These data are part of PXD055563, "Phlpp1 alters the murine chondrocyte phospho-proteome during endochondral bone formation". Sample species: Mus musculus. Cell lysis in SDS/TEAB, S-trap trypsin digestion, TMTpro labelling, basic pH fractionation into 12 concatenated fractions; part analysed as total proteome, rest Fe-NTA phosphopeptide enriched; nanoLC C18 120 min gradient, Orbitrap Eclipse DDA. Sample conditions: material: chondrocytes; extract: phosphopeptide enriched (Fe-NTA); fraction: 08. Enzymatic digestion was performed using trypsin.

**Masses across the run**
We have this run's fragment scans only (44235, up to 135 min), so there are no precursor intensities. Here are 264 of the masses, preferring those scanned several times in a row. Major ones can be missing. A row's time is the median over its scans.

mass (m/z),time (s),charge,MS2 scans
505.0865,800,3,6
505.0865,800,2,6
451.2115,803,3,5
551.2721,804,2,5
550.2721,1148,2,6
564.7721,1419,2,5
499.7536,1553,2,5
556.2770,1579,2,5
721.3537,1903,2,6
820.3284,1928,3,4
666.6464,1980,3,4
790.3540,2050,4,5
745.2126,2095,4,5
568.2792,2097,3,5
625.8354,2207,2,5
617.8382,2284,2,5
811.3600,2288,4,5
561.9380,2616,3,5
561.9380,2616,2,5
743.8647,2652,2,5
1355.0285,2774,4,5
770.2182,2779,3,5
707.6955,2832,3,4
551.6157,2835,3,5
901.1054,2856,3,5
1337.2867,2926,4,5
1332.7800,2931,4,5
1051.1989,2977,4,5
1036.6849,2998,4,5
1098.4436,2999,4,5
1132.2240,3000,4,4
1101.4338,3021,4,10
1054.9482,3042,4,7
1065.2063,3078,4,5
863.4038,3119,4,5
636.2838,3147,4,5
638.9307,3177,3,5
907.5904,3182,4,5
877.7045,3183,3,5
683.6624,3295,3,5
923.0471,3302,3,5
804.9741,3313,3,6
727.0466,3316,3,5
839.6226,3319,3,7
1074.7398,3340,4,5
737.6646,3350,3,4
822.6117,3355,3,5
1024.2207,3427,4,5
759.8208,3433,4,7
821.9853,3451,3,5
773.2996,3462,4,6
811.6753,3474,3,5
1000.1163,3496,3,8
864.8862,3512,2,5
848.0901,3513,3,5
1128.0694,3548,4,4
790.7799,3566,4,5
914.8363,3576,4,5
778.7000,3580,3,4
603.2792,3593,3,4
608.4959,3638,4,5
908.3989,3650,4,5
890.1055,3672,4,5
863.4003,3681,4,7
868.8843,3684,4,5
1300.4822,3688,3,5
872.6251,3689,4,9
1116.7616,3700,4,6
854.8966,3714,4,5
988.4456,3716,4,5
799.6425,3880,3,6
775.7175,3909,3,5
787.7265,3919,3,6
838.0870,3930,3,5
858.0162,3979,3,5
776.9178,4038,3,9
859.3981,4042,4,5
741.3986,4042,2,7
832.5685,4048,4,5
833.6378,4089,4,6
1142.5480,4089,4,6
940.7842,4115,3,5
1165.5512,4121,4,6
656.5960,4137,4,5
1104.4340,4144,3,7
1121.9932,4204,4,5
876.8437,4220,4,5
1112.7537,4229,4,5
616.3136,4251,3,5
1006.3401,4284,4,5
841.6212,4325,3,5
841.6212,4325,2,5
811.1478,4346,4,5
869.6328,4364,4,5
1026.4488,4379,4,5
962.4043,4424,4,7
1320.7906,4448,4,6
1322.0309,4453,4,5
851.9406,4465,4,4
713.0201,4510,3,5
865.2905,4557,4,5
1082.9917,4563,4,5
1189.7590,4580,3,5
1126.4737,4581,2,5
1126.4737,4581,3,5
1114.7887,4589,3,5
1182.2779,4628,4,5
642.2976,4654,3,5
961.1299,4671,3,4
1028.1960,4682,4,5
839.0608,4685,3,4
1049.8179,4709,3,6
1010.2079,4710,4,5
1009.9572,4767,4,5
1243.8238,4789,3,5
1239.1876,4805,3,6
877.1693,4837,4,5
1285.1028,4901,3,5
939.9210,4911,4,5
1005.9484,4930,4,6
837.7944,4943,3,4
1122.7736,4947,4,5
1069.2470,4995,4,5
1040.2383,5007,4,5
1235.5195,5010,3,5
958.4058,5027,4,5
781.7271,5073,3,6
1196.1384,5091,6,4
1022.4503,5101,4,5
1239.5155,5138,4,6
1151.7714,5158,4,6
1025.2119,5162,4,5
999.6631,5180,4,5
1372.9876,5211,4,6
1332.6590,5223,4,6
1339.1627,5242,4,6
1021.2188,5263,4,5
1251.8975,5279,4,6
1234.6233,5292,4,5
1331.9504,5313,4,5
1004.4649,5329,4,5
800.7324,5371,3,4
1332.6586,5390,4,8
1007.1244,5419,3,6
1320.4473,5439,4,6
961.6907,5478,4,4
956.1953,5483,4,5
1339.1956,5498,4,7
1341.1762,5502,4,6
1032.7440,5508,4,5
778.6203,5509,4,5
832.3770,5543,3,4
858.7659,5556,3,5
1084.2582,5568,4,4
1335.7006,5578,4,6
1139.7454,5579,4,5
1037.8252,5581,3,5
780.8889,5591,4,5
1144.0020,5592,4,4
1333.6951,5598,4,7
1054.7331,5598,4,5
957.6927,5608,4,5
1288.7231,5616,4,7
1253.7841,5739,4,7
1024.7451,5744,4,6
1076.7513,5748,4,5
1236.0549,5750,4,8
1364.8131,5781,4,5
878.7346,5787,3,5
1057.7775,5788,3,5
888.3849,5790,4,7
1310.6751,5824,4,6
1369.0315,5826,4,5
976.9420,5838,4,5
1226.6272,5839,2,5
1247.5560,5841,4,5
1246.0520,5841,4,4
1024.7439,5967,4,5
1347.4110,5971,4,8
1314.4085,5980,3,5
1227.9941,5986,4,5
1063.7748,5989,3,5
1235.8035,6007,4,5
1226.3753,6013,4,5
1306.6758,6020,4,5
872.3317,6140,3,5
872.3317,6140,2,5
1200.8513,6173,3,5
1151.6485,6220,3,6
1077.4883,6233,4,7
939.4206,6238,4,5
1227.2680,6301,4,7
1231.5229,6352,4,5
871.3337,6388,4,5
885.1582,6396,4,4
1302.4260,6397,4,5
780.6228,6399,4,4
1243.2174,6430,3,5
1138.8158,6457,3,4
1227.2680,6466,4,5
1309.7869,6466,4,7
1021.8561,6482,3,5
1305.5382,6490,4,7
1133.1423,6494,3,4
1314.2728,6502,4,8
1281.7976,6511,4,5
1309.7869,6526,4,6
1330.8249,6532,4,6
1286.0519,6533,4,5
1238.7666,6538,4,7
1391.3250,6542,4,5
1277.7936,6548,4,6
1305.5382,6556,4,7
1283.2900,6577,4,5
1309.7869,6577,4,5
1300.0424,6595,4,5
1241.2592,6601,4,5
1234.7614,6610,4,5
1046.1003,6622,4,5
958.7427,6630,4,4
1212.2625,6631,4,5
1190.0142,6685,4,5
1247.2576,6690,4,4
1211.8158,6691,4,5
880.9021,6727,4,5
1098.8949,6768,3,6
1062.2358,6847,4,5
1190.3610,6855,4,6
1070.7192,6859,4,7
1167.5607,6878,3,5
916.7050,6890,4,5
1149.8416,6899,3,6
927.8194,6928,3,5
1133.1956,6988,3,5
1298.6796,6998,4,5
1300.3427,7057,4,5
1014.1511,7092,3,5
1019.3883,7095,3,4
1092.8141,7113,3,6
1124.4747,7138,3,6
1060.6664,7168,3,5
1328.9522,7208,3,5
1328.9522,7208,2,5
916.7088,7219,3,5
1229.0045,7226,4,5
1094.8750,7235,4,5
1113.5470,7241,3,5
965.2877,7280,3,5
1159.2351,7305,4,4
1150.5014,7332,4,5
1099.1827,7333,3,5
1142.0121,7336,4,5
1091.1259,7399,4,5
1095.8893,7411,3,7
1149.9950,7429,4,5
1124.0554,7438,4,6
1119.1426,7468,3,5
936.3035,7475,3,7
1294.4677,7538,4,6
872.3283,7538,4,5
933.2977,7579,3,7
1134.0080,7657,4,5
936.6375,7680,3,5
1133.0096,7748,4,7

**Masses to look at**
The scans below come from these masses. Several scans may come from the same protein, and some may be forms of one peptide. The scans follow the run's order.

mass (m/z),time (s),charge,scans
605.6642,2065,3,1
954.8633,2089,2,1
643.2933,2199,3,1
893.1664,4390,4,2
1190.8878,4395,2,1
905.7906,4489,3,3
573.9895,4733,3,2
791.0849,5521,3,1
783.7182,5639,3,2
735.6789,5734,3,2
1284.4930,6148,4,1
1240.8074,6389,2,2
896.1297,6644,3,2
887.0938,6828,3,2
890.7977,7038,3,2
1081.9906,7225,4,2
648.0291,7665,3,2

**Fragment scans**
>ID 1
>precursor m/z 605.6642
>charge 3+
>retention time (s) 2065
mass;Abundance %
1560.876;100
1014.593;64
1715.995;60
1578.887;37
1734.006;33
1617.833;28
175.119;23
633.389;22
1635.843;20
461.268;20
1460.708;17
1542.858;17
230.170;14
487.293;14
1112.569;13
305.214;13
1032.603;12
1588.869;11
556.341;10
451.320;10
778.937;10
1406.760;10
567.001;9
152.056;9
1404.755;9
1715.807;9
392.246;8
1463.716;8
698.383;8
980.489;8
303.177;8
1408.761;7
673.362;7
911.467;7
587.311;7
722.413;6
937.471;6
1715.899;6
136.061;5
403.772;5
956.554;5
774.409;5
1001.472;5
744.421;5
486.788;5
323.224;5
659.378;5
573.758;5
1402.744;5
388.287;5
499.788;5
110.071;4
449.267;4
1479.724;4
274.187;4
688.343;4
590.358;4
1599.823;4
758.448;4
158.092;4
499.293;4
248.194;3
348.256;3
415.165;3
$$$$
Ions assigned: 175.12 -> y1 +R | 274.19 -> y2 +V | 487.29 -> y5 +AAA | 673.36 -> y7 +GE | 774.41 -> y8 +T | 911.47 -> y9 +H | 158.09 -> y1-NH3 | 980.49 -> y10-H3PO4 | 403.77 -> b2-H3PO4(2+) | 722.41 -> b9-H3PO4(2+) | 110.07 -> immonium H | 305.21 -> intact tag
Proposed peptide: [+304.2071]-K[+304.2071]S[+79.9663]HTGEAAAVR
Certainty: probable, 90%
Next best: none

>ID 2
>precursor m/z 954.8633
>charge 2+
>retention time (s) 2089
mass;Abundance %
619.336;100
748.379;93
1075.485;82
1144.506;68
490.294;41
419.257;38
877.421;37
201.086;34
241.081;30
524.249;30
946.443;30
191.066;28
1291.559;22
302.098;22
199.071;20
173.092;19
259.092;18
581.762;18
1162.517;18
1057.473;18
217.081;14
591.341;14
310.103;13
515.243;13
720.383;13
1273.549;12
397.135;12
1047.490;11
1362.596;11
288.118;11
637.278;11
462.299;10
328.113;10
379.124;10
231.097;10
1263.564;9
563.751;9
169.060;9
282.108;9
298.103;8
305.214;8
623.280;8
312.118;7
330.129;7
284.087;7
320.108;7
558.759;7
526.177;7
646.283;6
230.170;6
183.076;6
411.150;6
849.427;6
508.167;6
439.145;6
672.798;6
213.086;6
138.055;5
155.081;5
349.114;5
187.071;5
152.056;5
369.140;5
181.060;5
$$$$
Ions assigned: 191.07 -> y2 +GD | 320.11 -> y3 +E | 419.26 -> b1 +[+304.2071]-N | 490.29 -> b2 +A | 619.34 -> b3 +E | 748.38 -> b4 +E | 877.42 -> b5 +E | 302.10 -> y3-H2O | 946.44 -> b6-H3PO4 | 1075.49 -> b7-H3PO4 | 1162.52 -> b8-H3PO4 | 1291.56 -> b9-H3PO4 | 1362.60 -> b10-H3PO4 | 462.30 -> a2 | 591.34 -> a3 | 720.38 -> a4 | 849.43 -> a5 | 169.06 -> internal EG-H2O | 173.09 -> internal AE-CO | 183.08 -> internal AE-H2O | 187.07 -> internal EG | 199.07 -> internal ES-H2O | 201.09 -> internal AE | 217.08 -> internal ES | 231.10 -> internal EE-CO | 241.08 -> internal EE-H2O | 259.09 -> internal EE | 288.12 -> internal SEA | 312.12 -> internal AEE-H2O | 330.13 -> internal AEE | 305.21 -> intact tag
Proposed peptide: [+304.2071]-NAEEES[+79.9663]ESEAEEGD
Certainty: probable, 95%
Next best: [+304.2071]-NAEEESES[+79.9663]EAEEGD [unlikely, 5%]
Same sequence; the site is what is uncertain.

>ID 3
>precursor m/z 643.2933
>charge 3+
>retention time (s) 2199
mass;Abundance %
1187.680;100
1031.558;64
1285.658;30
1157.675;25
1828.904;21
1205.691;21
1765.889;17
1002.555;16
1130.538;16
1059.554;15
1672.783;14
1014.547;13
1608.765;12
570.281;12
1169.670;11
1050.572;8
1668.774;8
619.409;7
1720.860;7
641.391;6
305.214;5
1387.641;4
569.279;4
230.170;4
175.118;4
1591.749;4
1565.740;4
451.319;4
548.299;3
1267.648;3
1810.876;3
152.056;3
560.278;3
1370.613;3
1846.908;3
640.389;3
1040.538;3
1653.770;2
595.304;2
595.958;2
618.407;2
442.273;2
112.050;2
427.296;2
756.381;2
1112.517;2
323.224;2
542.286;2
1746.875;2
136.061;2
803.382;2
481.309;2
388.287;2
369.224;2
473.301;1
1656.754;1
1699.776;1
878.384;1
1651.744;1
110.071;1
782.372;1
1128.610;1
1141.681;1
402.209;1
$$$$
Ions assigned: 175.12 -> y1 +R | 560.28 -> y5 | 402.21 -> y7(2+) +SR | 782.37 -> b5-H3PO4 | 305.21 -> intact tag
Proposed peptide: [+304.2071]-M[+15.9949]FGGS[+79.9663]GTSSRPSSNR
Certainty: possible, 40%
Next best: [+304.2071]-M[+15.9949]FGGSGTS[+79.9663]SRPSSNR [unlikely, 30%]; [+304.2071]-M[+15.9949]FGGSGT[+79.9663]SSRPSSNR [unlikely, 10%]; [+304.2071]-M[+15.9949]FGGSGTSS[+79.9663]RPSSNR [unlikely, 5%]
Same sequence; the site is what is uncertain.

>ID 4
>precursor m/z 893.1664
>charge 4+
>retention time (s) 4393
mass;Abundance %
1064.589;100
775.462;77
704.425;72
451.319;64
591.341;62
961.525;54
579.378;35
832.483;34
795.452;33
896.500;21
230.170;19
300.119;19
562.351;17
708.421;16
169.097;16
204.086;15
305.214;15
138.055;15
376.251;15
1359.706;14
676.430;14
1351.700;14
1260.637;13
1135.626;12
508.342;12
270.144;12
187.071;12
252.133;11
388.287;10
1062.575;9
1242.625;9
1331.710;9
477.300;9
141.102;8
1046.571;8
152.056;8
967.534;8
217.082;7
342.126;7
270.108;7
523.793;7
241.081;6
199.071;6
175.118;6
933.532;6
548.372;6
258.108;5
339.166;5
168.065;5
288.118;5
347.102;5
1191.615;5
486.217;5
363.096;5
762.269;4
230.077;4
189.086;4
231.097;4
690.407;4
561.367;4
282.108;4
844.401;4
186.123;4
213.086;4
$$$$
Ions assigned: 451.32 -> y1 +K[+304.2071] | 579.38 -> y2 +Q | 708.42 -> y3 +E | 795.45 -> y4 +S | 896.50 -> y5 +T | 967.53 -> y6 +A | 1064.59 -> y7 +P | 1135.63 -> y8 +A | 1351.70 -> y10 +SE | 376.25 -> b1 +[+304.2071]-A | 477.30 -> b2 +T | 591.34 -> b3 +N | 704.43 -> b4 +L | 775.46 -> b5 +A | 832.48 -> b6 +G | 961.53 -> b7 +E | 1062.58 -> b8 +T | 1191.62 -> b9 +E | 561.37 -> y2-H2O | 562.35 -> y2-NH3 | 690.41 -> y3-H2O | 1046.57 -> y7-H2O | 523.79 -> y7-H2O(2+) | 1260.64 -> b10-H3PO4 | 1359.71 -> b11-H3PO4 | 676.43 -> a4 | 933.53 -> a7 | 141.10 -> internal AP-CO | 169.10 -> internal AP | 187.07 -> internal GE | 189.09 -> internal TS | 199.07 -> internal SE-H2O | 213.09 -> internal ET-H2O | 217.08 -> internal SE | 230.08 -> internal DN | 231.10 -> internal ET | 252.13 -> internal PAT-H2O | 258.11 -> internal EQ | 270.11 -> internal GET-H2O | 270.14 -> internal PAT | 288.12 -> internal GET | 347.10 -> internal DC[+57.0215]A | 363.10 -> internal SDC[+57.0215] | 486.22 -> internal PATSE | 305.21 -> intact tag
Proposed peptide: [+304.2071]-ATNLAGETES[+79.9663]VSDC[+57.0215]ADNVSEAPATSEQK[+304.2071]
Certainty: likely, 80%
Next best: [+304.2071]-ATNLAGETESVS[+79.9663]DC[+57.0215]ADNVSEAPATSEQK[+304.2071] [unlikely, 15%]
Same sequence; the site is what is uncertain.

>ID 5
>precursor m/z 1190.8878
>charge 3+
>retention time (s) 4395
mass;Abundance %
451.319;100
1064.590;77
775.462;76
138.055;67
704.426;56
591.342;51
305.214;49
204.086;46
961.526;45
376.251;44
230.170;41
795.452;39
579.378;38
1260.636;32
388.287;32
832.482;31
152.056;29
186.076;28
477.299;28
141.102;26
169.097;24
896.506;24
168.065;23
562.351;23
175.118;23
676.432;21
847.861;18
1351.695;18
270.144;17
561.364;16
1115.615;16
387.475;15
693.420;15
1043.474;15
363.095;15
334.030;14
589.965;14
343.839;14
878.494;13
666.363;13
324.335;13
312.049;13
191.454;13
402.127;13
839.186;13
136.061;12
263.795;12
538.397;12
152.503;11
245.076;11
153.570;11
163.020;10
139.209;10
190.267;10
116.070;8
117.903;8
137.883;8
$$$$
Ions assigned: 451.32 -> y1 +K[+304.2071] | 579.38 -> y2 +Q | 795.45 -> y4 +SE | 896.51 -> y5 +T | 1064.59 -> y7 +PA | 1351.70 -> y10 +SEA | 376.25 -> b1 +[+304.2071]-A | 477.30 -> b2 +T | 591.34 -> b3 +N | 704.43 -> b4 +L | 775.46 -> b5 +A | 832.48 -> b6 +G | 961.53 -> b7 +E | 561.36 -> y2-H2O | 562.35 -> y2-NH3 | 878.49 -> y5-H2O | 1260.64 -> b10-H3PO4 | 676.43 -> a4 | 141.10 -> internal AP-CO | 169.10 -> internal AP | 270.14 -> internal PAT | 363.10 -> internal SDC[+57.0215] | 305.21 -> intact tag
Proposed peptide: [+304.2071]-ATNLAGETES[+79.9663]VSDC[+57.0215]ADNVSEAPATSEQK[+304.2071] via the M+1 peak
Certainty: possible, 45%
Next best: [+304.2071]-ATNLAGET[+79.9663]ESVSDC[+57.0215]ADNVSEAPATSEQK[+304.2071] via the M+1 peak [possible, 40%]; [+304.2071]-ATNLAGETESVS[+79.9663]DC[+57.0215]ADNVSEAPATSEQK[+304.2071] via the M+1 peak [unlikely, 15%]
Same sequence; the site is what is uncertain.

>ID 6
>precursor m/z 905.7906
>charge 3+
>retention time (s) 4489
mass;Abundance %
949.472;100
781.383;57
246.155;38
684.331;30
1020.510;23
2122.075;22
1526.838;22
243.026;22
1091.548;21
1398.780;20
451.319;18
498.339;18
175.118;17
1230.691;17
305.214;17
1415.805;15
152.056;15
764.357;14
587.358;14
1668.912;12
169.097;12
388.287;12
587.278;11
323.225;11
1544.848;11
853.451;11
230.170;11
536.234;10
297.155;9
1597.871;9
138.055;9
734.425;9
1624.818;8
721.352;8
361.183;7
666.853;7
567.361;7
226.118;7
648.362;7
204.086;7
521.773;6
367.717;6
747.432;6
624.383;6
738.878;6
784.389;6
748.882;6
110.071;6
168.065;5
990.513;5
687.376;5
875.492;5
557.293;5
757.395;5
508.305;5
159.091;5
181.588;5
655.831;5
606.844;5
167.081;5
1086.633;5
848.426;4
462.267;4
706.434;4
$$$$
Ions assigned: 175.12 -> y1 +R | 246.16 -> y2 +A | 361.18 -> y3 +D | 587.28 -> y5 +PE | 684.33 -> y6 +P | 781.38 -> y7 +P | 949.47 -> y9 +PA | 1020.51 -> y10 +A | 1091.55 -> y11 +A | 521.77 -> b6(2+) | 557.29 -> b7(2+) +A | 748.88 -> b12(2+) | 1624.82 -> b13 +Q | 848.43 -> b14(2+) +A | 764.36 -> y7-NH3 | 587.36 -> b3-H3PO4 | 734.43 -> b4-H3PO4 | 367.72 -> b4-H3PO4(2+) | 508.31 -> b7-H3PO4(2+) | 1086.63 -> b8-H3PO4 | 1230.69 -> b10-H3PO4 | 655.83 -> b10-H2O(2+) | 1398.78 -> b12-H3PO4 | 1526.84 -> b13-H3PO4 | 1597.87 -> b14-H3PO4 | 1668.91 -> b15-H3PO4 | 169.10 -> internal PA | 226.12 -> internal GPA | 297.16 -> internal PAQ | 536.23 -> internal PPPED | 305.21 -> intact tag
Proposed peptide: [+304.2071]-RGS[+79.9663]FPLAASGPAQAAPAPPPEDAR
Certainty: confident, 99%
Next best: none

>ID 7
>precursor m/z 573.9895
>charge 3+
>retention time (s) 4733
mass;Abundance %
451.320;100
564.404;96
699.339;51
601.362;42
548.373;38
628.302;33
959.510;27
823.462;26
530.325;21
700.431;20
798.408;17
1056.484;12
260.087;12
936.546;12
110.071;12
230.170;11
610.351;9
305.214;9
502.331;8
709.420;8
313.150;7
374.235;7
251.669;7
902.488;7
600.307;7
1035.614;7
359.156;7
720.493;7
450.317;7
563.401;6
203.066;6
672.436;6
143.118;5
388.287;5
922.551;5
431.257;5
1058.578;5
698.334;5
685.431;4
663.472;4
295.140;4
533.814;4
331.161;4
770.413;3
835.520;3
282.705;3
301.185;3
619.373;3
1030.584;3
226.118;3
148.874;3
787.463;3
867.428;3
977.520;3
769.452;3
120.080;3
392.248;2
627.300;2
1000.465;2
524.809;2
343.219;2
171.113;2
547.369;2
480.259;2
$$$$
Ions assigned: 451.32 -> y1 +K[+304.2071] | 564.40 -> y2 +I | 282.71 -> y2(2+) | 663.47 -> y3 +V | 720.49 -> y4 +G | 835.52 -> y5 +D | 922.55 -> y6 +S | 628.30 -> b3 +[+304.2071]-S[+79.9663]GV | 699.34 -> b4 +A | 798.41 -> b5 +V | 1000.47 -> b7 +SD | 431.26 -> b2-H3PO4 | 530.33 -> b3-H3PO4 | 601.36 -> b4-H3PO4 | 700.43 -> b5-H3PO4 | 787.46 -> b6-H3PO4 | 867.43 -> b6-H2O | 902.49 -> b7-H3PO4 | 959.51 -> b8-H3PO4 | 1058.58 -> b9-H3PO4 | 600.31 -> a3 | 770.41 -> a5 | 143.12 -> internal VA-CO | 171.11 -> internal VA | 203.07 -> internal SD | 260.09 -> internal SDG | 359.16 -> internal VSDG | 305.21 -> intact tag
Proposed peptide: [+304.2071]-S[+79.9663]GVAVSDGVIK[+304.2071]
Certainty: confident, 99%
Next best: none

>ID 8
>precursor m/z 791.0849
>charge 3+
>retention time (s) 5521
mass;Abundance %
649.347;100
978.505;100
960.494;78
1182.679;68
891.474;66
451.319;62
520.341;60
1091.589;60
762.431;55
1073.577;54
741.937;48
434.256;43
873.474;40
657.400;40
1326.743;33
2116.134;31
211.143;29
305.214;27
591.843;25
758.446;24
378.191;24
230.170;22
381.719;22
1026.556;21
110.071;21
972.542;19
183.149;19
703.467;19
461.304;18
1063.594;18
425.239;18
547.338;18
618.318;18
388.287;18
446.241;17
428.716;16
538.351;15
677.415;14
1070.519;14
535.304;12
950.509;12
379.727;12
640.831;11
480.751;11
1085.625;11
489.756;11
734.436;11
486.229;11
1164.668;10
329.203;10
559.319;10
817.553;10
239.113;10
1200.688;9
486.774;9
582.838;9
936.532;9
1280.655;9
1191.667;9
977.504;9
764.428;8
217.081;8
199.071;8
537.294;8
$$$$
Ions assigned: 451.32 -> y1 +K[+304.2071] | 618.32 -> y2 +S[+79.9663] | 378.19 -> y3(2+) +H | 428.72 -> y4(2+) +T | 486.23 -> y5(2+) +D | 1070.52 -> y6 +V | 1280.66 -> y8 +PL | 640.83 -> y8(2+) | 434.26 -> b1 +[+304.2071]-E | 535.30 -> b2 +T | 649.35 -> b3 +N | 762.43 -> b4 +L | 891.47 -> b5 +E | 978.51 -> b6 +S | 1091.59 -> b7 +L | 520.34 -> y2-H3PO4 | 657.40 -> y3-H3PO4 | 329.20 -> y3-H3PO4(2+) | 758.45 -> y4-H3PO4 | 379.73 -> y4-H3PO4(2+) | 972.54 -> y6-H3PO4 | 486.77 -> y6-H3PO4(2+) | 1085.63 -> y7-H3PO4 | 1182.68 -> y8-H3PO4 | 591.84 -> y8-H3PO4(2+) | 960.49 -> b6-H2O | 1073.58 -> b7-H2O | 734.44 -> a4 | 950.51 -> a6 | 1063.59 -> a7 | 183.15 -> internal LP-CO | 199.07 -> internal ES-H2O | 211.14 -> internal LP | 217.08 -> internal ES | 239.11 -> internal TH | 425.24 -> internal PLVD | 110.07 -> immonium H | 305.21 -> intact tag
Proposed peptide: [+304.2071]-ETNLESLPLVDTHS[+79.9663]K[+304.2071]
Certainty: confident, 99%
Next best: none

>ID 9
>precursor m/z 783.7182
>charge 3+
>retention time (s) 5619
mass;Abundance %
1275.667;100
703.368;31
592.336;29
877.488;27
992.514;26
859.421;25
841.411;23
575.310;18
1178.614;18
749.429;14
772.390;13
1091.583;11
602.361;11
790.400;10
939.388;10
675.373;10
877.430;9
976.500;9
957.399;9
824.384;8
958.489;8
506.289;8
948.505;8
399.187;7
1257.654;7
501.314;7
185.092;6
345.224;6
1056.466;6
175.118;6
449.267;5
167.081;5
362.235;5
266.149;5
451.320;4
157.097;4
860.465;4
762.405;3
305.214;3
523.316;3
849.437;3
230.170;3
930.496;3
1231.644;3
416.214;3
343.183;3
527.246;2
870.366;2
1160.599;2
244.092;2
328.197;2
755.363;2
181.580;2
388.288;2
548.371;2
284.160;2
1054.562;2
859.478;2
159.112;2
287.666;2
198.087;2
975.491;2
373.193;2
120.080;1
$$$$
Ions assigned: 175.12 -> y1 +R | 345.22 -> y3 +GI | 501.31 -> y5 +GV | 602.36 -> y6 +T | 749.43 -> y7 +F | 877.49 -> y8 +Q | 992.51 -> y9 +D | 1091.58 -> y10 +V | 1178.61 -> y11 +S | 1275.67 -> y12 +P | 362.24 -> b1 +[+304.2071]-G | 449.27 -> b2 +S | 506.29 -> b3 +G | 328.20 -> y3-NH3 | 859.48 -> y8-H2O | 860.47 -> y8-NH3 | 975.49 -> y9-NH3 | 1257.65 -> y12-H2O | 575.31 -> b4-H3PO4 | 703.37 -> b5-H3PO4 | 790.40 -> b6-H3PO4 | 870.37 -> b6-H2O | 877.43 -> b7-H3PO4 | 957.40 -> b7-H2O | 976.50 -> b8-H3PO4 | 1056.47 -> b8-H2O | 157.10 -> internal GV | 167.08 -> internal PS-H2O | 185.09 -> internal PS | 244.09 -> internal DQ | 266.15 -> internal SVP-H2O | 284.16 -> internal SVP | 399.19 -> internal PSVD | 527.25 -> internal PSVDQ | 120.08 -> immonium F | 305.21 -> intact tag
Proposed peptide: [+304.2071]-GSGS[+79.9663]QSSVPSVDQFTGVGIR
Certainty: probable, 95%
Next best: none

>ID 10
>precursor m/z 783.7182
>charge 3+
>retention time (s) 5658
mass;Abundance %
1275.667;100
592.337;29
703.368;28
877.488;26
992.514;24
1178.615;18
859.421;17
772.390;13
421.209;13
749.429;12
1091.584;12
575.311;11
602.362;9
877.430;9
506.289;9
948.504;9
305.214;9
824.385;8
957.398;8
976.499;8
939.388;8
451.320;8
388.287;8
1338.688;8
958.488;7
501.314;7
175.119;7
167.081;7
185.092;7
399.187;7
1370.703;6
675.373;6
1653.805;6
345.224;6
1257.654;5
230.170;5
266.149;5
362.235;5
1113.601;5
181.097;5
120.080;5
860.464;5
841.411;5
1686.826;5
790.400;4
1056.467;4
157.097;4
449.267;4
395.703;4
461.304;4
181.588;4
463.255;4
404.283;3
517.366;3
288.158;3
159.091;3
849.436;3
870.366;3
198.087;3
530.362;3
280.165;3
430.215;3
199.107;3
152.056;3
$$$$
Same precursor as scan 9. Shared peaks include that scan's y5, y6, y7, y8, y9, y10, y11 and y12.
Ions assigned: 175.12 -> y1 +R | 345.22 -> y3 +GI | 501.31 -> y5 +GV | 602.36 -> y6 +T | 749.43 -> y7 +F | 877.49 -> y8 +Q | 992.51 -> y9 +D | 1091.58 -> y10 +V | 1178.62 -> y11 +S | 1275.67 -> y12 +P | 362.24 -> b1 +[+304.2071]-G | 449.27 -> b2 +S | 506.29 -> b3 +G | 860.46 -> y8-NH3 | 1257.65 -> y12-H2O | 575.31 -> b4-H3PO4 | 703.37 -> b5-H3PO4 | 790.40 -> b6-H3PO4 | 870.37 -> b6-H2O | 877.43 -> b7-H3PO4 | 957.40 -> b7-H2O | 976.50 -> b8-H3PO4 | 1056.47 -> b8-H2O | 157.10 -> internal GV | 167.08 -> internal PS-H2O | 185.09 -> internal PS | 399.19 -> internal PSVD | 120.08 -> immonium F | 305.21 -> intact tag
Proposed peptide: [+304.2071]-GSGS[+79.9663]QSSVPSVDQFTGVGIR
Certainty: confident, 98%
Next best: none

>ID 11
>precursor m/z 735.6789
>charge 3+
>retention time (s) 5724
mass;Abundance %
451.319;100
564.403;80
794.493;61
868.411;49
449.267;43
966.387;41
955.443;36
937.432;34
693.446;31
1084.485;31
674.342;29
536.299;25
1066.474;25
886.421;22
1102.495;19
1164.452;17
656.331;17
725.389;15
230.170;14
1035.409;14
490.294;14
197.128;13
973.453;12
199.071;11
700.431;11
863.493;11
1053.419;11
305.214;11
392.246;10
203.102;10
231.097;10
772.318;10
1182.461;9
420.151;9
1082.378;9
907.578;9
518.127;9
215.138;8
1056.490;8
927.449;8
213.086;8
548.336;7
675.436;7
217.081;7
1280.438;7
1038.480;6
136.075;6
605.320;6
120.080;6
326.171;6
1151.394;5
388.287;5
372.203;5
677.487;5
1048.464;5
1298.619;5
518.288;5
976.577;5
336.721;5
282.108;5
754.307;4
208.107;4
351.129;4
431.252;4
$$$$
Ions assigned: 451.32 -> y1 +K[+304.2071] | 564.40 -> y2 +L | 693.45 -> y3 +E | 794.49 -> y4 +T | 907.58 -> y5 +I | 392.25 -> b1 +[+304.2071]-S | 449.27 -> b2 +G | 536.30 -> b3 +S | 1082.38 -> b7 | 675.44 -> y3-H2O | 431.25 -> b2-H2O | 518.29 -> b3-H2O | 605.32 -> b4-H3PO4 | 772.32 -> b5-H3PO4 | 1151.39 -> b8-H2O | 1280.44 -> b9-H2O | 305.21 -> intact tag
Proposed peptide: [+304.2071]-SGSS[+79.9663]S[+79.9663]PDSEITELK[+304.2071]
Certainty: confident, 98%
Next best: none

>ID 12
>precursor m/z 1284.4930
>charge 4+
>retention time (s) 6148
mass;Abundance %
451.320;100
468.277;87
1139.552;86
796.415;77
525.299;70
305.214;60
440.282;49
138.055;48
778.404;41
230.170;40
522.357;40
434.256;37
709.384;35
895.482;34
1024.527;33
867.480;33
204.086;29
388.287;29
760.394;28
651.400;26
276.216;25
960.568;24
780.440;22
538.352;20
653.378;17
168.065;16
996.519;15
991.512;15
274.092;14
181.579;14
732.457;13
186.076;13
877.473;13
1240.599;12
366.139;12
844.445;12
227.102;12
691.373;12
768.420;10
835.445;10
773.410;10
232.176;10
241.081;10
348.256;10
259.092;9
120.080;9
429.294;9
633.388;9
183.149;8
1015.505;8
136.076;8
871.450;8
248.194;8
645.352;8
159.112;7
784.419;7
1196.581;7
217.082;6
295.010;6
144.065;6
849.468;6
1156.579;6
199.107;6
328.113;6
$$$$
Ions assigned: none
Proposed peptide: unidentified

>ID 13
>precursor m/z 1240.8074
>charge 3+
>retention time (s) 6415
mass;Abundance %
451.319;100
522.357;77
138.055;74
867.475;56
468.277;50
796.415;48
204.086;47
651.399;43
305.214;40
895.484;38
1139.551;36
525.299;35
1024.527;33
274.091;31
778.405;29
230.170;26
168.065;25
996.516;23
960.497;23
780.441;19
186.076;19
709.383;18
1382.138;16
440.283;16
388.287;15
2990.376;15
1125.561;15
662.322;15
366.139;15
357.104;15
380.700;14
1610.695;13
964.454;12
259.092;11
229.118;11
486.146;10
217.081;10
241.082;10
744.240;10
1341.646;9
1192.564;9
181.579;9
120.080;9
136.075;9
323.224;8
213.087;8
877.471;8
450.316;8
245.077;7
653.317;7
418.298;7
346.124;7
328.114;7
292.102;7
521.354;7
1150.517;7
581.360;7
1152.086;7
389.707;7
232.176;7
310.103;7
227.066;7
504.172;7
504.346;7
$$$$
Ions assigned: none
Proposed peptide: none found

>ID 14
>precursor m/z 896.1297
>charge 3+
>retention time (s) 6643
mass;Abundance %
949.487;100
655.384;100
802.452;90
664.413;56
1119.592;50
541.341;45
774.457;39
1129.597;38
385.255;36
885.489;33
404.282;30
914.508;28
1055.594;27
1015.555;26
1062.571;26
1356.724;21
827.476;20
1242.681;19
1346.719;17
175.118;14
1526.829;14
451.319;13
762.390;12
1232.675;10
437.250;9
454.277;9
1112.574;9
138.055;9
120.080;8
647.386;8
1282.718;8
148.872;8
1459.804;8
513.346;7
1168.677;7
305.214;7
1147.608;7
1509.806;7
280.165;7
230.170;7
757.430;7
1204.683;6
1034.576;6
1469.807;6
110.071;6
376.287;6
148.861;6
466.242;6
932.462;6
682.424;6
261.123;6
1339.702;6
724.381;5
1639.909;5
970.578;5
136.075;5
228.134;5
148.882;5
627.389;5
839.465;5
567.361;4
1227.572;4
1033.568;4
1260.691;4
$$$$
Ions assigned: 175.12 -> y1 +R | 385.26 -> y3 +PL | 762.39 -> y6 +PLS[+79.9663] | 1227.57 -> y10 | 404.28 -> b1 +[+304.2071]-V | 541.34 -> b2 +H | 655.38 -> b3 +N | 802.45 -> b4 +F | 949.49 -> b5 +M[+15.9949] | 1062.57 -> b6 +L | 1119.59 -> b7 +G | 1232.68 -> b8 +L | 1346.72 -> b9 +N | 1459.80 -> b10 +L | 454.28 -> y4-H3PO4 | 567.36 -> y5-H3PO4 | 664.41 -> y6-H3PO4 | 827.48 -> y7-H3PO4 | 914.51 -> y8-H3PO4 | 1015.56 -> y9-H3PO4 | 1129.60 -> y10-H3PO4 | 1242.68 -> y11-H3PO4 | 1356.72 -> y12-H3PO4 | 1469.81 -> y13-H3PO4 | 1526.83 -> y14-H3PO4 | 1639.91 -> y15-H3PO4 | 885.49 -> b5-CH4SO | 932.46 -> b5-NH3 | 466.24 -> b5-H2O(2+) | 1055.59 -> b7-CH4SO | 1168.68 -> b8-CH4SO | 1282.72 -> b9-CH4SO | 376.29 -> a1 | 513.35 -> a2 | 627.39 -> a3 | 774.46 -> a4 | 1034.58 -> a6 | 1204.68 -> a8 | 228.13 -> internal LN | 261.12 -> internal YP | 110.07 -> immonium H | 120.08 -> immonium F | 136.08 -> immonium Y | 305.21 -> intact tag
Proposed peptide: [+304.2071]-VHNFM[+15.9949]LGLNLNTSYPLS[+79.9663]PLR
Certainty: confident, 99%
Next best: none

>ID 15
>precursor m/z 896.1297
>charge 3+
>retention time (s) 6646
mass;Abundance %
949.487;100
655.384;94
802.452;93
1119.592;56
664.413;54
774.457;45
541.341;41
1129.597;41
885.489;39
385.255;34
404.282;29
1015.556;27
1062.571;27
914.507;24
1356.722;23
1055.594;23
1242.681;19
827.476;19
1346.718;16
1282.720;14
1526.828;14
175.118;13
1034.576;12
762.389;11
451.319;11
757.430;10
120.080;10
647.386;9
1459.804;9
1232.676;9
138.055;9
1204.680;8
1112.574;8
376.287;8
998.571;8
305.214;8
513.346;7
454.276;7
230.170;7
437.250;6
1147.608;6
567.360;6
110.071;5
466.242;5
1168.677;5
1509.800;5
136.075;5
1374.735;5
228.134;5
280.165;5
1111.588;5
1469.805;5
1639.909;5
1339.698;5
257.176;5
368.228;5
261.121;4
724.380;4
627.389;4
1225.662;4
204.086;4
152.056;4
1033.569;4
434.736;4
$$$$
Same precursor as scan 14 and at about the same time. Recurring here: scan 14's b6, b7, b8, b9, b10, y1, y3 and y6.
Ions assigned: 175.12 -> y1 +R | 385.26 -> y3 +PL | 762.39 -> y6 +PLS[+79.9663] | 404.28 -> b1 +[+304.2071]-V | 541.34 -> b2 +H | 655.38 -> b3 +N | 802.45 -> b4 +F | 949.49 -> b5 +M[+15.9949] | 1062.57 -> b6 +L | 1119.59 -> b7 +G | 1232.68 -> b8 +L | 1346.72 -> b9 +N | 1459.80 -> b10 +L | 368.23 -> y3-NH3 | 454.28 -> y4-H3PO4 | 567.36 -> y5-H3PO4 | 664.41 -> y6-H3PO4 | 827.48 -> y7-H3PO4 | 914.51 -> y8-H3PO4 | 1015.56 -> y9-H3PO4 | 1129.60 -> y10-H3PO4 | 1242.68 -> y11-H3PO4 | 1356.72 -> y12-H3PO4 | 1469.81 -> y13-H3PO4 | 1526.83 -> y14-H3PO4 | 1639.91 -> y15-H3PO4 | 885.49 -> b5-CH4SO | 466.24 -> b5-H2O(2+) | 998.57 -> b6-CH4SO | 1055.59 -> b7-CH4SO | 1168.68 -> b8-CH4SO | 1282.72 -> b9-CH4SO | 376.29 -> a1 | 513.35 -> a2 | 627.39 -> a3 | 774.46 -> a4 | 1034.58 -> a6 | 1204.68 -> a8 | 228.13 -> internal LN | 261.12 -> internal YP | 110.07 -> immonium H | 120.08 -> immonium F | 136.08 -> immonium Y | 305.21 -> intact tag
Proposed peptide: [+304.2071]-VHNFM[+15.9949]LGLNLNTSYPLS[+79.9663]PLR
Certainty: confident, 99%
Next best: none

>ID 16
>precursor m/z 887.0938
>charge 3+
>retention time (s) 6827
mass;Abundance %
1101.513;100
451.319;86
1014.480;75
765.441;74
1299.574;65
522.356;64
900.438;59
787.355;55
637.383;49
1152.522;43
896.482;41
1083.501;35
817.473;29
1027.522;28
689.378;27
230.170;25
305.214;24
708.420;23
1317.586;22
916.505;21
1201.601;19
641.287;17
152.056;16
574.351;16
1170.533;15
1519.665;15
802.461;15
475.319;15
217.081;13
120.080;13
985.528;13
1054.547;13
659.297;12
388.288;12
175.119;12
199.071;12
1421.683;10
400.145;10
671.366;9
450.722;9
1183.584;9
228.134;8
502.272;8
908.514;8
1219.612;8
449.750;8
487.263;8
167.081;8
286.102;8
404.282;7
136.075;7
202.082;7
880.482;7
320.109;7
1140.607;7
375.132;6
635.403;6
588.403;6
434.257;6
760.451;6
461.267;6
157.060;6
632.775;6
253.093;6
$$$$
Ions assigned: 451.32 -> y1 +K[+304.2071] | 522.36 -> y2 +A | 637.38 -> y3 +D | 708.42 -> y4 +A | 765.44 -> y5 +G | 896.48 -> y6 +M | 1027.52 -> y7 +M | 1140.61 -> y8 +I | 787.36 -> b4 | 900.44 -> b5 +L | 1014.48 -> b6 +N | 1101.51 -> b7 +S | 1317.59 -> b9 +SE | 1519.67 -> b11 +MA | 461.27 -> b2-H3PO4 | 574.35 -> b3-H3PO4 | 689.38 -> b4-H3PO4 | 802.46 -> b5-H3PO4 | 916.51 -> b6-H3PO4 | 1083.50 -> b7-H2O | 1170.53 -> b8-H2O | 1219.61 -> b9-H3PO4 | 1299.57 -> b9-H2O | 1421.68 -> b11-H3PO4 | 199.07 -> internal SE-H2O | 202.08 -> internal NS | 217.08 -> internal SE | 228.13 -> internal LN | 320.11 -> internal MMG | 375.13 -> internal MGAD | 305.21 -> intact tag
Proposed peptide: [+304.2071]-SS[+79.9663]LDLNSSEMAIMMGADAK[+304.2071]
Certainty: likely, 75%
Next best: [+304.2071]-S[+79.9663]SLDLNSSEMAIMMGADAK[+304.2071] [unlikely, 25%]
Same sequence; the site is what is uncertain.

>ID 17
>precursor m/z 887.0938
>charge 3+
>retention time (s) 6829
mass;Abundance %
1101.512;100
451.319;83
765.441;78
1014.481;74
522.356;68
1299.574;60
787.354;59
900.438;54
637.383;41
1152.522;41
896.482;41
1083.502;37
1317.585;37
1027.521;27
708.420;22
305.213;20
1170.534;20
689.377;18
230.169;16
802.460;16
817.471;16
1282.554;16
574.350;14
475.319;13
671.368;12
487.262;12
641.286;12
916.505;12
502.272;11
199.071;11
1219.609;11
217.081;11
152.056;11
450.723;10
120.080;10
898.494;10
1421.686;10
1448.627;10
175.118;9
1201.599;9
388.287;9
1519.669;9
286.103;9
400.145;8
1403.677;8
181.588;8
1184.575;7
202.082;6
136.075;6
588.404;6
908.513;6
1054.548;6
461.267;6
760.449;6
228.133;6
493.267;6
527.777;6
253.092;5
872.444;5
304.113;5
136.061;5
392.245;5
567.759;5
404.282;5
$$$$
Ions assigned: 451.32 -> y1 +K[+304.2071] | 522.36 -> y2 +A | 637.38 -> y3 +D | 708.42 -> y4 +A | 765.44 -> y5 +G | 896.48 -> y6 +M | 1027.52 -> y7 +M | 392.25 -> b1 +[+304.2071]-S | 787.35 -> b4 +S[+79.9663]LD | 900.44 -> b5 +L | 1014.48 -> b6 +N | 1101.51 -> b7 +S | 1317.59 -> b9 +SE | 1448.63 -> b10 +M | 1519.67 -> b11 +A | 461.27 -> b2-H3PO4 | 574.35 -> b3-H3PO4 | 689.38 -> b4-H3PO4 | 802.46 -> b5-H3PO4 | 916.51 -> b6-H3PO4 | 1083.50 -> b7-H2O | 1170.53 -> b8-H2O | 1219.61 -> b9-H3PO4 | 1299.57 -> b9-H2O | 1421.69 -> b11-H3PO4 | 872.44 -> a5 | 199.07 -> internal SE-H2O | 202.08 -> internal NS | 217.08 -> internal SE | 228.13 -> internal LN | 286.10 -> internal SSE-H2O | 304.11 -> internal SSE | 305.21 -> intact tag
Proposed peptide: [+304.2071]-SS[+79.9663]LDLNSSEMAIMMGADAK[+304.2071]
Certainty: confident, 98%
Next best: none

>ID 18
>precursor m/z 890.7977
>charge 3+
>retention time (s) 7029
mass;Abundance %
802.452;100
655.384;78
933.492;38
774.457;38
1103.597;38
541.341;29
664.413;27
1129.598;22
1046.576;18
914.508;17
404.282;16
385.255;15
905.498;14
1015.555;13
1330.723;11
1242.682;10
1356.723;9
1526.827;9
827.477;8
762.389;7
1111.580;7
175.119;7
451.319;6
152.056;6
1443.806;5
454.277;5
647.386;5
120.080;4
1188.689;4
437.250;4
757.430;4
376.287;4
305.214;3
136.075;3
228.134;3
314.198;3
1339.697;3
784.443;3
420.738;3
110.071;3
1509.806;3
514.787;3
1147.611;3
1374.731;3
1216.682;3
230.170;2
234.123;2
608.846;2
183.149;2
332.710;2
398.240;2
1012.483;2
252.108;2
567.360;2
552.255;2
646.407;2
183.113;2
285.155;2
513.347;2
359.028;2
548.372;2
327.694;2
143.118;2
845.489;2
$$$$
Against scan 14, this peptide measures about 16.00 Da lighter. Recurring here: scan 14's b1, b2, b3, b4, y1, y3 and y6. Moved by the same mass: that scan's b5 to 933.49, b6 to 1046.58, b7 to 1103.60, b8 to 1216.68, b9 to 1330.72.
Ions assigned: 175.12 -> y1 +R | 385.26 -> y3 +PL | 552.26 -> y4 +S[+79.9663] | 762.39 -> y6 +PL | 1012.48 -> y8 +SY | 404.28 -> b1 +[+304.2071]-V | 541.34 -> b2 +H | 655.38 -> b3 +N | 802.45 -> b4 +F | 933.49 -> b5 +M | 1046.58 -> b6 +L | 1103.60 -> b7 +G | 1216.68 -> b8 +L | 608.85 -> b8(2+) | 1330.72 -> b9 +N | 1443.81 -> b10 +L | 454.28 -> y4-H3PO4 | 567.36 -> y5-H3PO4 | 664.41 -> y6-H3PO4 | 332.71 -> y6-H3PO4(2+) | 827.48 -> y7-H3PO4 | 914.51 -> y8-H3PO4 | 1015.56 -> y9-H3PO4 | 1129.60 -> y10-H3PO4 | 1242.68 -> y11-H3PO4 | 1356.72 -> y12-H3PO4 | 1526.83 -> y14-H3PO4 | 784.44 -> b4-H2O | 514.79 -> b6-H2O(2+) | 376.29 -> a1 | 513.35 -> a2 | 774.46 -> a4 | 905.50 -> a5 | 1188.69 -> a8 | 228.13 -> internal LN | 252.11 -> internal HN | 285.16 -> internal GLN | 398.24 -> internal LGLN | 110.07 -> immonium H | 120.08 -> immonium F | 136.08 -> immonium Y | 305.21 -> intact tag
Proposed peptide: [+304.2071]-VHNFMLGLNLNTSYPLS[+79.9663]PLR
Certainty: confident, 99%
Next best: none

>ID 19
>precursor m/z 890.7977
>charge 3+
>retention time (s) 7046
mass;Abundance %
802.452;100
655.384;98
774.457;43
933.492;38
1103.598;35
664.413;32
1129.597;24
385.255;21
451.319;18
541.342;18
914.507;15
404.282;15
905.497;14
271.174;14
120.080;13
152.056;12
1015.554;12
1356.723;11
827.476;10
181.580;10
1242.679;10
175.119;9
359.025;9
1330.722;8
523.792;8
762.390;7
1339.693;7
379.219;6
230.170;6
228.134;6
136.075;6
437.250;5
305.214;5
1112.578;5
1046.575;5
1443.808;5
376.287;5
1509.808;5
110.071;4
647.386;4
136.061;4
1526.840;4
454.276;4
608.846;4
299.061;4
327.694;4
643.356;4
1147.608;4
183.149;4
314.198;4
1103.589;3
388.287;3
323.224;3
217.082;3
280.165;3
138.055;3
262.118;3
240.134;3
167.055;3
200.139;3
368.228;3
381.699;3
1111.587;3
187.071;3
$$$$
Same precursor as scan 18 and at about the same time. Shared peaks include that scan's b6, b7, b8(2+), b9, b10, y1, y3 and y6.
Ions assigned: 175.12 -> y1 +R | 385.26 -> y3 +PL | 762.39 -> y6 +PLS[+79.9663] | 381.70 -> y6(2+) | 404.28 -> b1 +[+304.2071]-V | 541.34 -> b2 +H | 271.17 -> b2(2+) | 655.38 -> b3 +N | 802.45 -> b4 +F | 933.49 -> b5 +M | 1046.58 -> b6 +L | 523.79 -> b6(2+) | 1103.60 -> b7 +G | 608.85 -> b8(2+) +L | 1330.72 -> b9 +N | 1443.81 -> b10 +L | 368.23 -> y3-NH3 | 454.28 -> y4-H3PO4 | 664.41 -> y6-H3PO4 | 827.48 -> y7-H3PO4 | 914.51 -> y8-H3PO4 | 1015.55 -> y9-H3PO4 | 1129.60 -> y10-H3PO4 | 1242.68 -> y11-H3PO4 | 1356.72 -> y12-H3PO4 | 1526.84 -> y14-H3PO4 | 376.29 -> a1 | 774.46 -> a4 | 905.50 -> a5 | 200.14 -> internal LN-CO | 228.13 -> internal LN | 262.12 -> internal NF | 110.07 -> immonium H | 120.08 -> immonium F | 136.08 -> immonium Y | 305.21 -> intact tag
Proposed peptide: [+304.2071]-VHNFMLGLNLNTSYPLS[+79.9663]PLR
Certainty: confident, 99%
Next best: none

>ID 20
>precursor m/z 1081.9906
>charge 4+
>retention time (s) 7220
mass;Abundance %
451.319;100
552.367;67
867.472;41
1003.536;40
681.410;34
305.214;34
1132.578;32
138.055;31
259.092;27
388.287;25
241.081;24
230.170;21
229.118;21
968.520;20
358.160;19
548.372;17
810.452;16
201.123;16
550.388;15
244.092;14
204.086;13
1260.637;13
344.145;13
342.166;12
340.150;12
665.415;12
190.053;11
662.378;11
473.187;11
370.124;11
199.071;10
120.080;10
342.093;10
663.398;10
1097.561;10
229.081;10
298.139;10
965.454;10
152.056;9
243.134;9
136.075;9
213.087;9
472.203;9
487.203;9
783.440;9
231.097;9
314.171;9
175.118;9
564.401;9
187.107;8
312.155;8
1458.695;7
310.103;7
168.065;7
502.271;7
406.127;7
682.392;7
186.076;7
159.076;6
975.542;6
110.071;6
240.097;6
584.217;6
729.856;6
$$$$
Ions assigned: 451.32 -> y1 +K[+304.2071] | 552.37 -> y2 +T | 681.41 -> y3 +E | 810.45 -> y4 +E | 867.47 -> y5 +G | 968.52 -> y6 +T | 1097.56 -> y7 +E | 229.08 -> b2 +[+42.0106]-AD | 342.17 -> b3 +I | 1003.54 -> b6 +DNK[+304.2071] | 502.27 -> b6(2+) | 1132.58 -> b7 +E | 1260.64 -> b8 +Q | 663.40 -> y3-H2O | 1458.70 -> b10-H3PO4 | 729.86 -> b10-H3PO4(2+) | 965.45 -> b14-H3PO4(2+) | 314.17 -> a3 | 975.54 -> a6 | 159.08 -> internal TG | 201.12 -> internal DI-CO | 213.09 -> internal ET-H2O | 229.12 -> internal DI | 231.10 -> internal ET | 241.08 -> internal EE-H2O | 243.13 -> internal EL | 244.09 -> internal DQ | 259.09 -> internal EE | 340.15 -> internal ELD-H2O | 344.15 -> internal DID | 358.16 -> internal ELD | 472.20 -> internal LDQD | 473.19 -> internal DLED | 487.20 -> internal EEVE | 662.38 -> internal DNK[+304.2071] | 305.21 -> intact tag
Proposed peptide: [+42.0106]-ADIDNK[+304.2071]EQS[+79.9663]ELDQDLEDVEEVEEEETGEETK[+304.2071]
Certainty: probable, 90%
Next best: none

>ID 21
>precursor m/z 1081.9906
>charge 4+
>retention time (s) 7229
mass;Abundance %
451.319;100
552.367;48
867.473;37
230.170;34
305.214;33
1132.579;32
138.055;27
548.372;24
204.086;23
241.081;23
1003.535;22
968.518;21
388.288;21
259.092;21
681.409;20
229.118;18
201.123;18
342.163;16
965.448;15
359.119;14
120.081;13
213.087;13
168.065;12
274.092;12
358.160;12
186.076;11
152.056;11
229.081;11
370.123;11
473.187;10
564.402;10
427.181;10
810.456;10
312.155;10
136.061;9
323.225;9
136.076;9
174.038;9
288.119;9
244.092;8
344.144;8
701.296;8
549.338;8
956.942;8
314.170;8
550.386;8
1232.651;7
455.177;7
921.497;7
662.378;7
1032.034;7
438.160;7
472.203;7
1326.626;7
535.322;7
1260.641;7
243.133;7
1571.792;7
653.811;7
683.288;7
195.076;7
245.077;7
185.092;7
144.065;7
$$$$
The same precursor as scan 20 and at about the same time. Recurring here: that scan's b7, b8, y1, y2, y3, y4, y5 and y6.
Ions assigned: 451.32 -> y1 +K[+304.2071] | 552.37 -> y2 +T | 681.41 -> y3 +E | 810.46 -> y4 +E | 867.47 -> y5 +G | 968.52 -> y6 +T | 229.08 -> b2 +[+42.0106]-AD | 342.16 -> b3 +I | 1003.54 -> b6 +DNK[+304.2071] | 1132.58 -> b7 +E | 1260.64 -> b8 +Q | 1571.79 -> b11-H3PO4 | 965.45 -> b14-H3PO4(2+) | 314.17 -> a3 | 288.12 -> internal ETG | 344.14 -> internal DID | 358.16 -> internal ELD | 359.12 -> internal DQD | 472.20 -> internal LDQD | 473.19 -> internal DLED | 662.38 -> internal DNK[+304.2071] | 305.21 -> intact tag
Proposed peptide: [+42.0106]-ADIDNK[+304.2071]EQS[+79.9663]ELDQDLEDVEEVEEEETGEETK[+304.2071]
Certainty: probable, 90%
Next best: none

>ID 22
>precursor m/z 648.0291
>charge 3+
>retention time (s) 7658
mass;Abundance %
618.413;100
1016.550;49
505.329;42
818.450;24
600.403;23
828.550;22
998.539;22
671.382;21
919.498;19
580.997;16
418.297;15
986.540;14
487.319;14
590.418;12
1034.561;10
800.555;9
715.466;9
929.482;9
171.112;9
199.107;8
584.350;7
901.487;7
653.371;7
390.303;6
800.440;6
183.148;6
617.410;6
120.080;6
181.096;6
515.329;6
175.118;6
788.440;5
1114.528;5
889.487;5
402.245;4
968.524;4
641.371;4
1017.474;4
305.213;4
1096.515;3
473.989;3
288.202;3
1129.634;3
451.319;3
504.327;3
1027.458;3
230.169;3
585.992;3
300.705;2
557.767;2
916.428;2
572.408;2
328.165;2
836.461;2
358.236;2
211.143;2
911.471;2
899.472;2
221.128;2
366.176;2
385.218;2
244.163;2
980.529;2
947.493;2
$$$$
Ions assigned: 175.12 -> y1 +R | 288.20 -> y2 +L | 402.25 -> y3 +N | 515.33 -> y4 +L | 916.43 -> y7 +FSS[+79.9663] | 1017.47 -> y8 +T | 1114.53 -> y9 +P | 557.77 -> y9(2+) | 418.30 -> b1 +[+304.2071]-I | 505.33 -> b2 +S | 618.41 -> b3 +L | 715.47 -> b4 +P | 828.55 -> b5 +L | 385.22 -> y3-NH3 | 584.35 -> y5-H3PO4 | 671.38 -> y6-H3PO4 | 818.45 -> y7-H3PO4 | 919.50 -> y8-H3PO4 | 1016.55 -> y9-H3PO4 | 1096.52 -> y9-H2O | 1129.63 -> y10-H3PO4 | 487.32 -> b2-H2O | 600.40 -> b3-H2O | 390.30 -> a1 | 590.42 -> a3 | 800.56 -> a5 | 171.11 -> internal PT-CO | 181.10 -> internal PT-H2O | 183.15 -> internal LP-CO | 199.11 -> internal PT | 211.14 -> internal LP | 120.08 -> immonium F | 305.21 -> intact tag
Proposed peptide: [+304.2071]-ISLPLPTFSS[+79.9663]LNLR
Certainty: probable, 90%
Next best: [+304.2071]-ISLPLPTFS[+79.9663]SLNLR [unlikely, 5%]
Same sequence; the site is what is uncertain.

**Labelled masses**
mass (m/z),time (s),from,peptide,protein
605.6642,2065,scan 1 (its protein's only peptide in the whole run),[+304.2071]-K[+304.2071]S[+79.9663]HTGEAAAVR,Bcl2l13 (rests on one peptide)
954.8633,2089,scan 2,[+304.2071]-NAEEES[+79.9663]ESEAEEGD (site uncertain),Bzw1
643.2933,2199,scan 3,[+304.2071]-M[+15.9949]FGGS[+79.9663]GTSSRPSSNR (site uncertain),Vim
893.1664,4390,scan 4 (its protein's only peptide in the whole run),[+304.2071]-ATNLAGETES[+79.9663]VSDC[+57.0215]ADNVSEAPATSEQK[+304.2071] (site uncertain),Lrba (rests on one peptide)
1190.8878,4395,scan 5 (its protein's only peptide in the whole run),[+304.2071]-ATNLAGETES[+79.9663]VSDC[+57.0215]ADNVSEAPATSEQK[+304.2071] via the M+1 peak (site uncertain),Lrba (rests on one peptide)
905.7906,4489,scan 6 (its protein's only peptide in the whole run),[+304.2071]-RGS[+79.9663]FPLAASGPAQAAPAPPPEDAR,Plpp6 (rests on one peptide)
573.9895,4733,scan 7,[+304.2071]-S[+79.9663]GVAVSDGVIK[+304.2071],Cfl1
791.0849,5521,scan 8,[+304.2071]-ETNLESLPLVDTHS[+79.9663]K[+304.2071],Vim
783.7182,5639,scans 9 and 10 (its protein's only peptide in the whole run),[+304.2071]-GSGS[+79.9663]QSSVPSVDQFTGVGIR,Smc3 (rests on one peptide)
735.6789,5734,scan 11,[+304.2071]-SGSS[+79.9663]S[+79.9663]PDSEITELK[+304.2071],Ctps1
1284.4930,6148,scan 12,unlabelled,-
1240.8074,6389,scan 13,unlabelled,-
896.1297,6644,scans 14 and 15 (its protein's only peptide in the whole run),[+304.2071]-VHNFM[+15.9949]LGLNLNTSYPLS[+79.9663]PLR,Pla2g4a (rests on one peptide)
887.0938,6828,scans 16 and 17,[+304.2071]-SS[+79.9663]LDLNSSEMAIMMGADAK[+304.2071],Dennd4c
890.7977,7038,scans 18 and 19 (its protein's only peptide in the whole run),[+304.2071]-VHNFMLGLNLNTSYPLS[+79.9663]PLR,Pla2g4a (rests on one peptide)
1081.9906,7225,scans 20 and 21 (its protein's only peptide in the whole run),[+42.0106]-ADIDNK[+304.2071]EQS[+79.9663]ELDQDLEDVEEVEEEETGEETK[+304.2071],Nap1l1 (rests on one peptide)
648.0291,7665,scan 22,[+304.2071]-ISLPLPTFSS[+79.9663]LNLR (site uncertain),Vim

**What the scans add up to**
- Scans 3, 8 and 22: 3 peptides of Vimentin (Vim, P20152). These scans cover residues 14-28 and 411-439 of its 466 residues.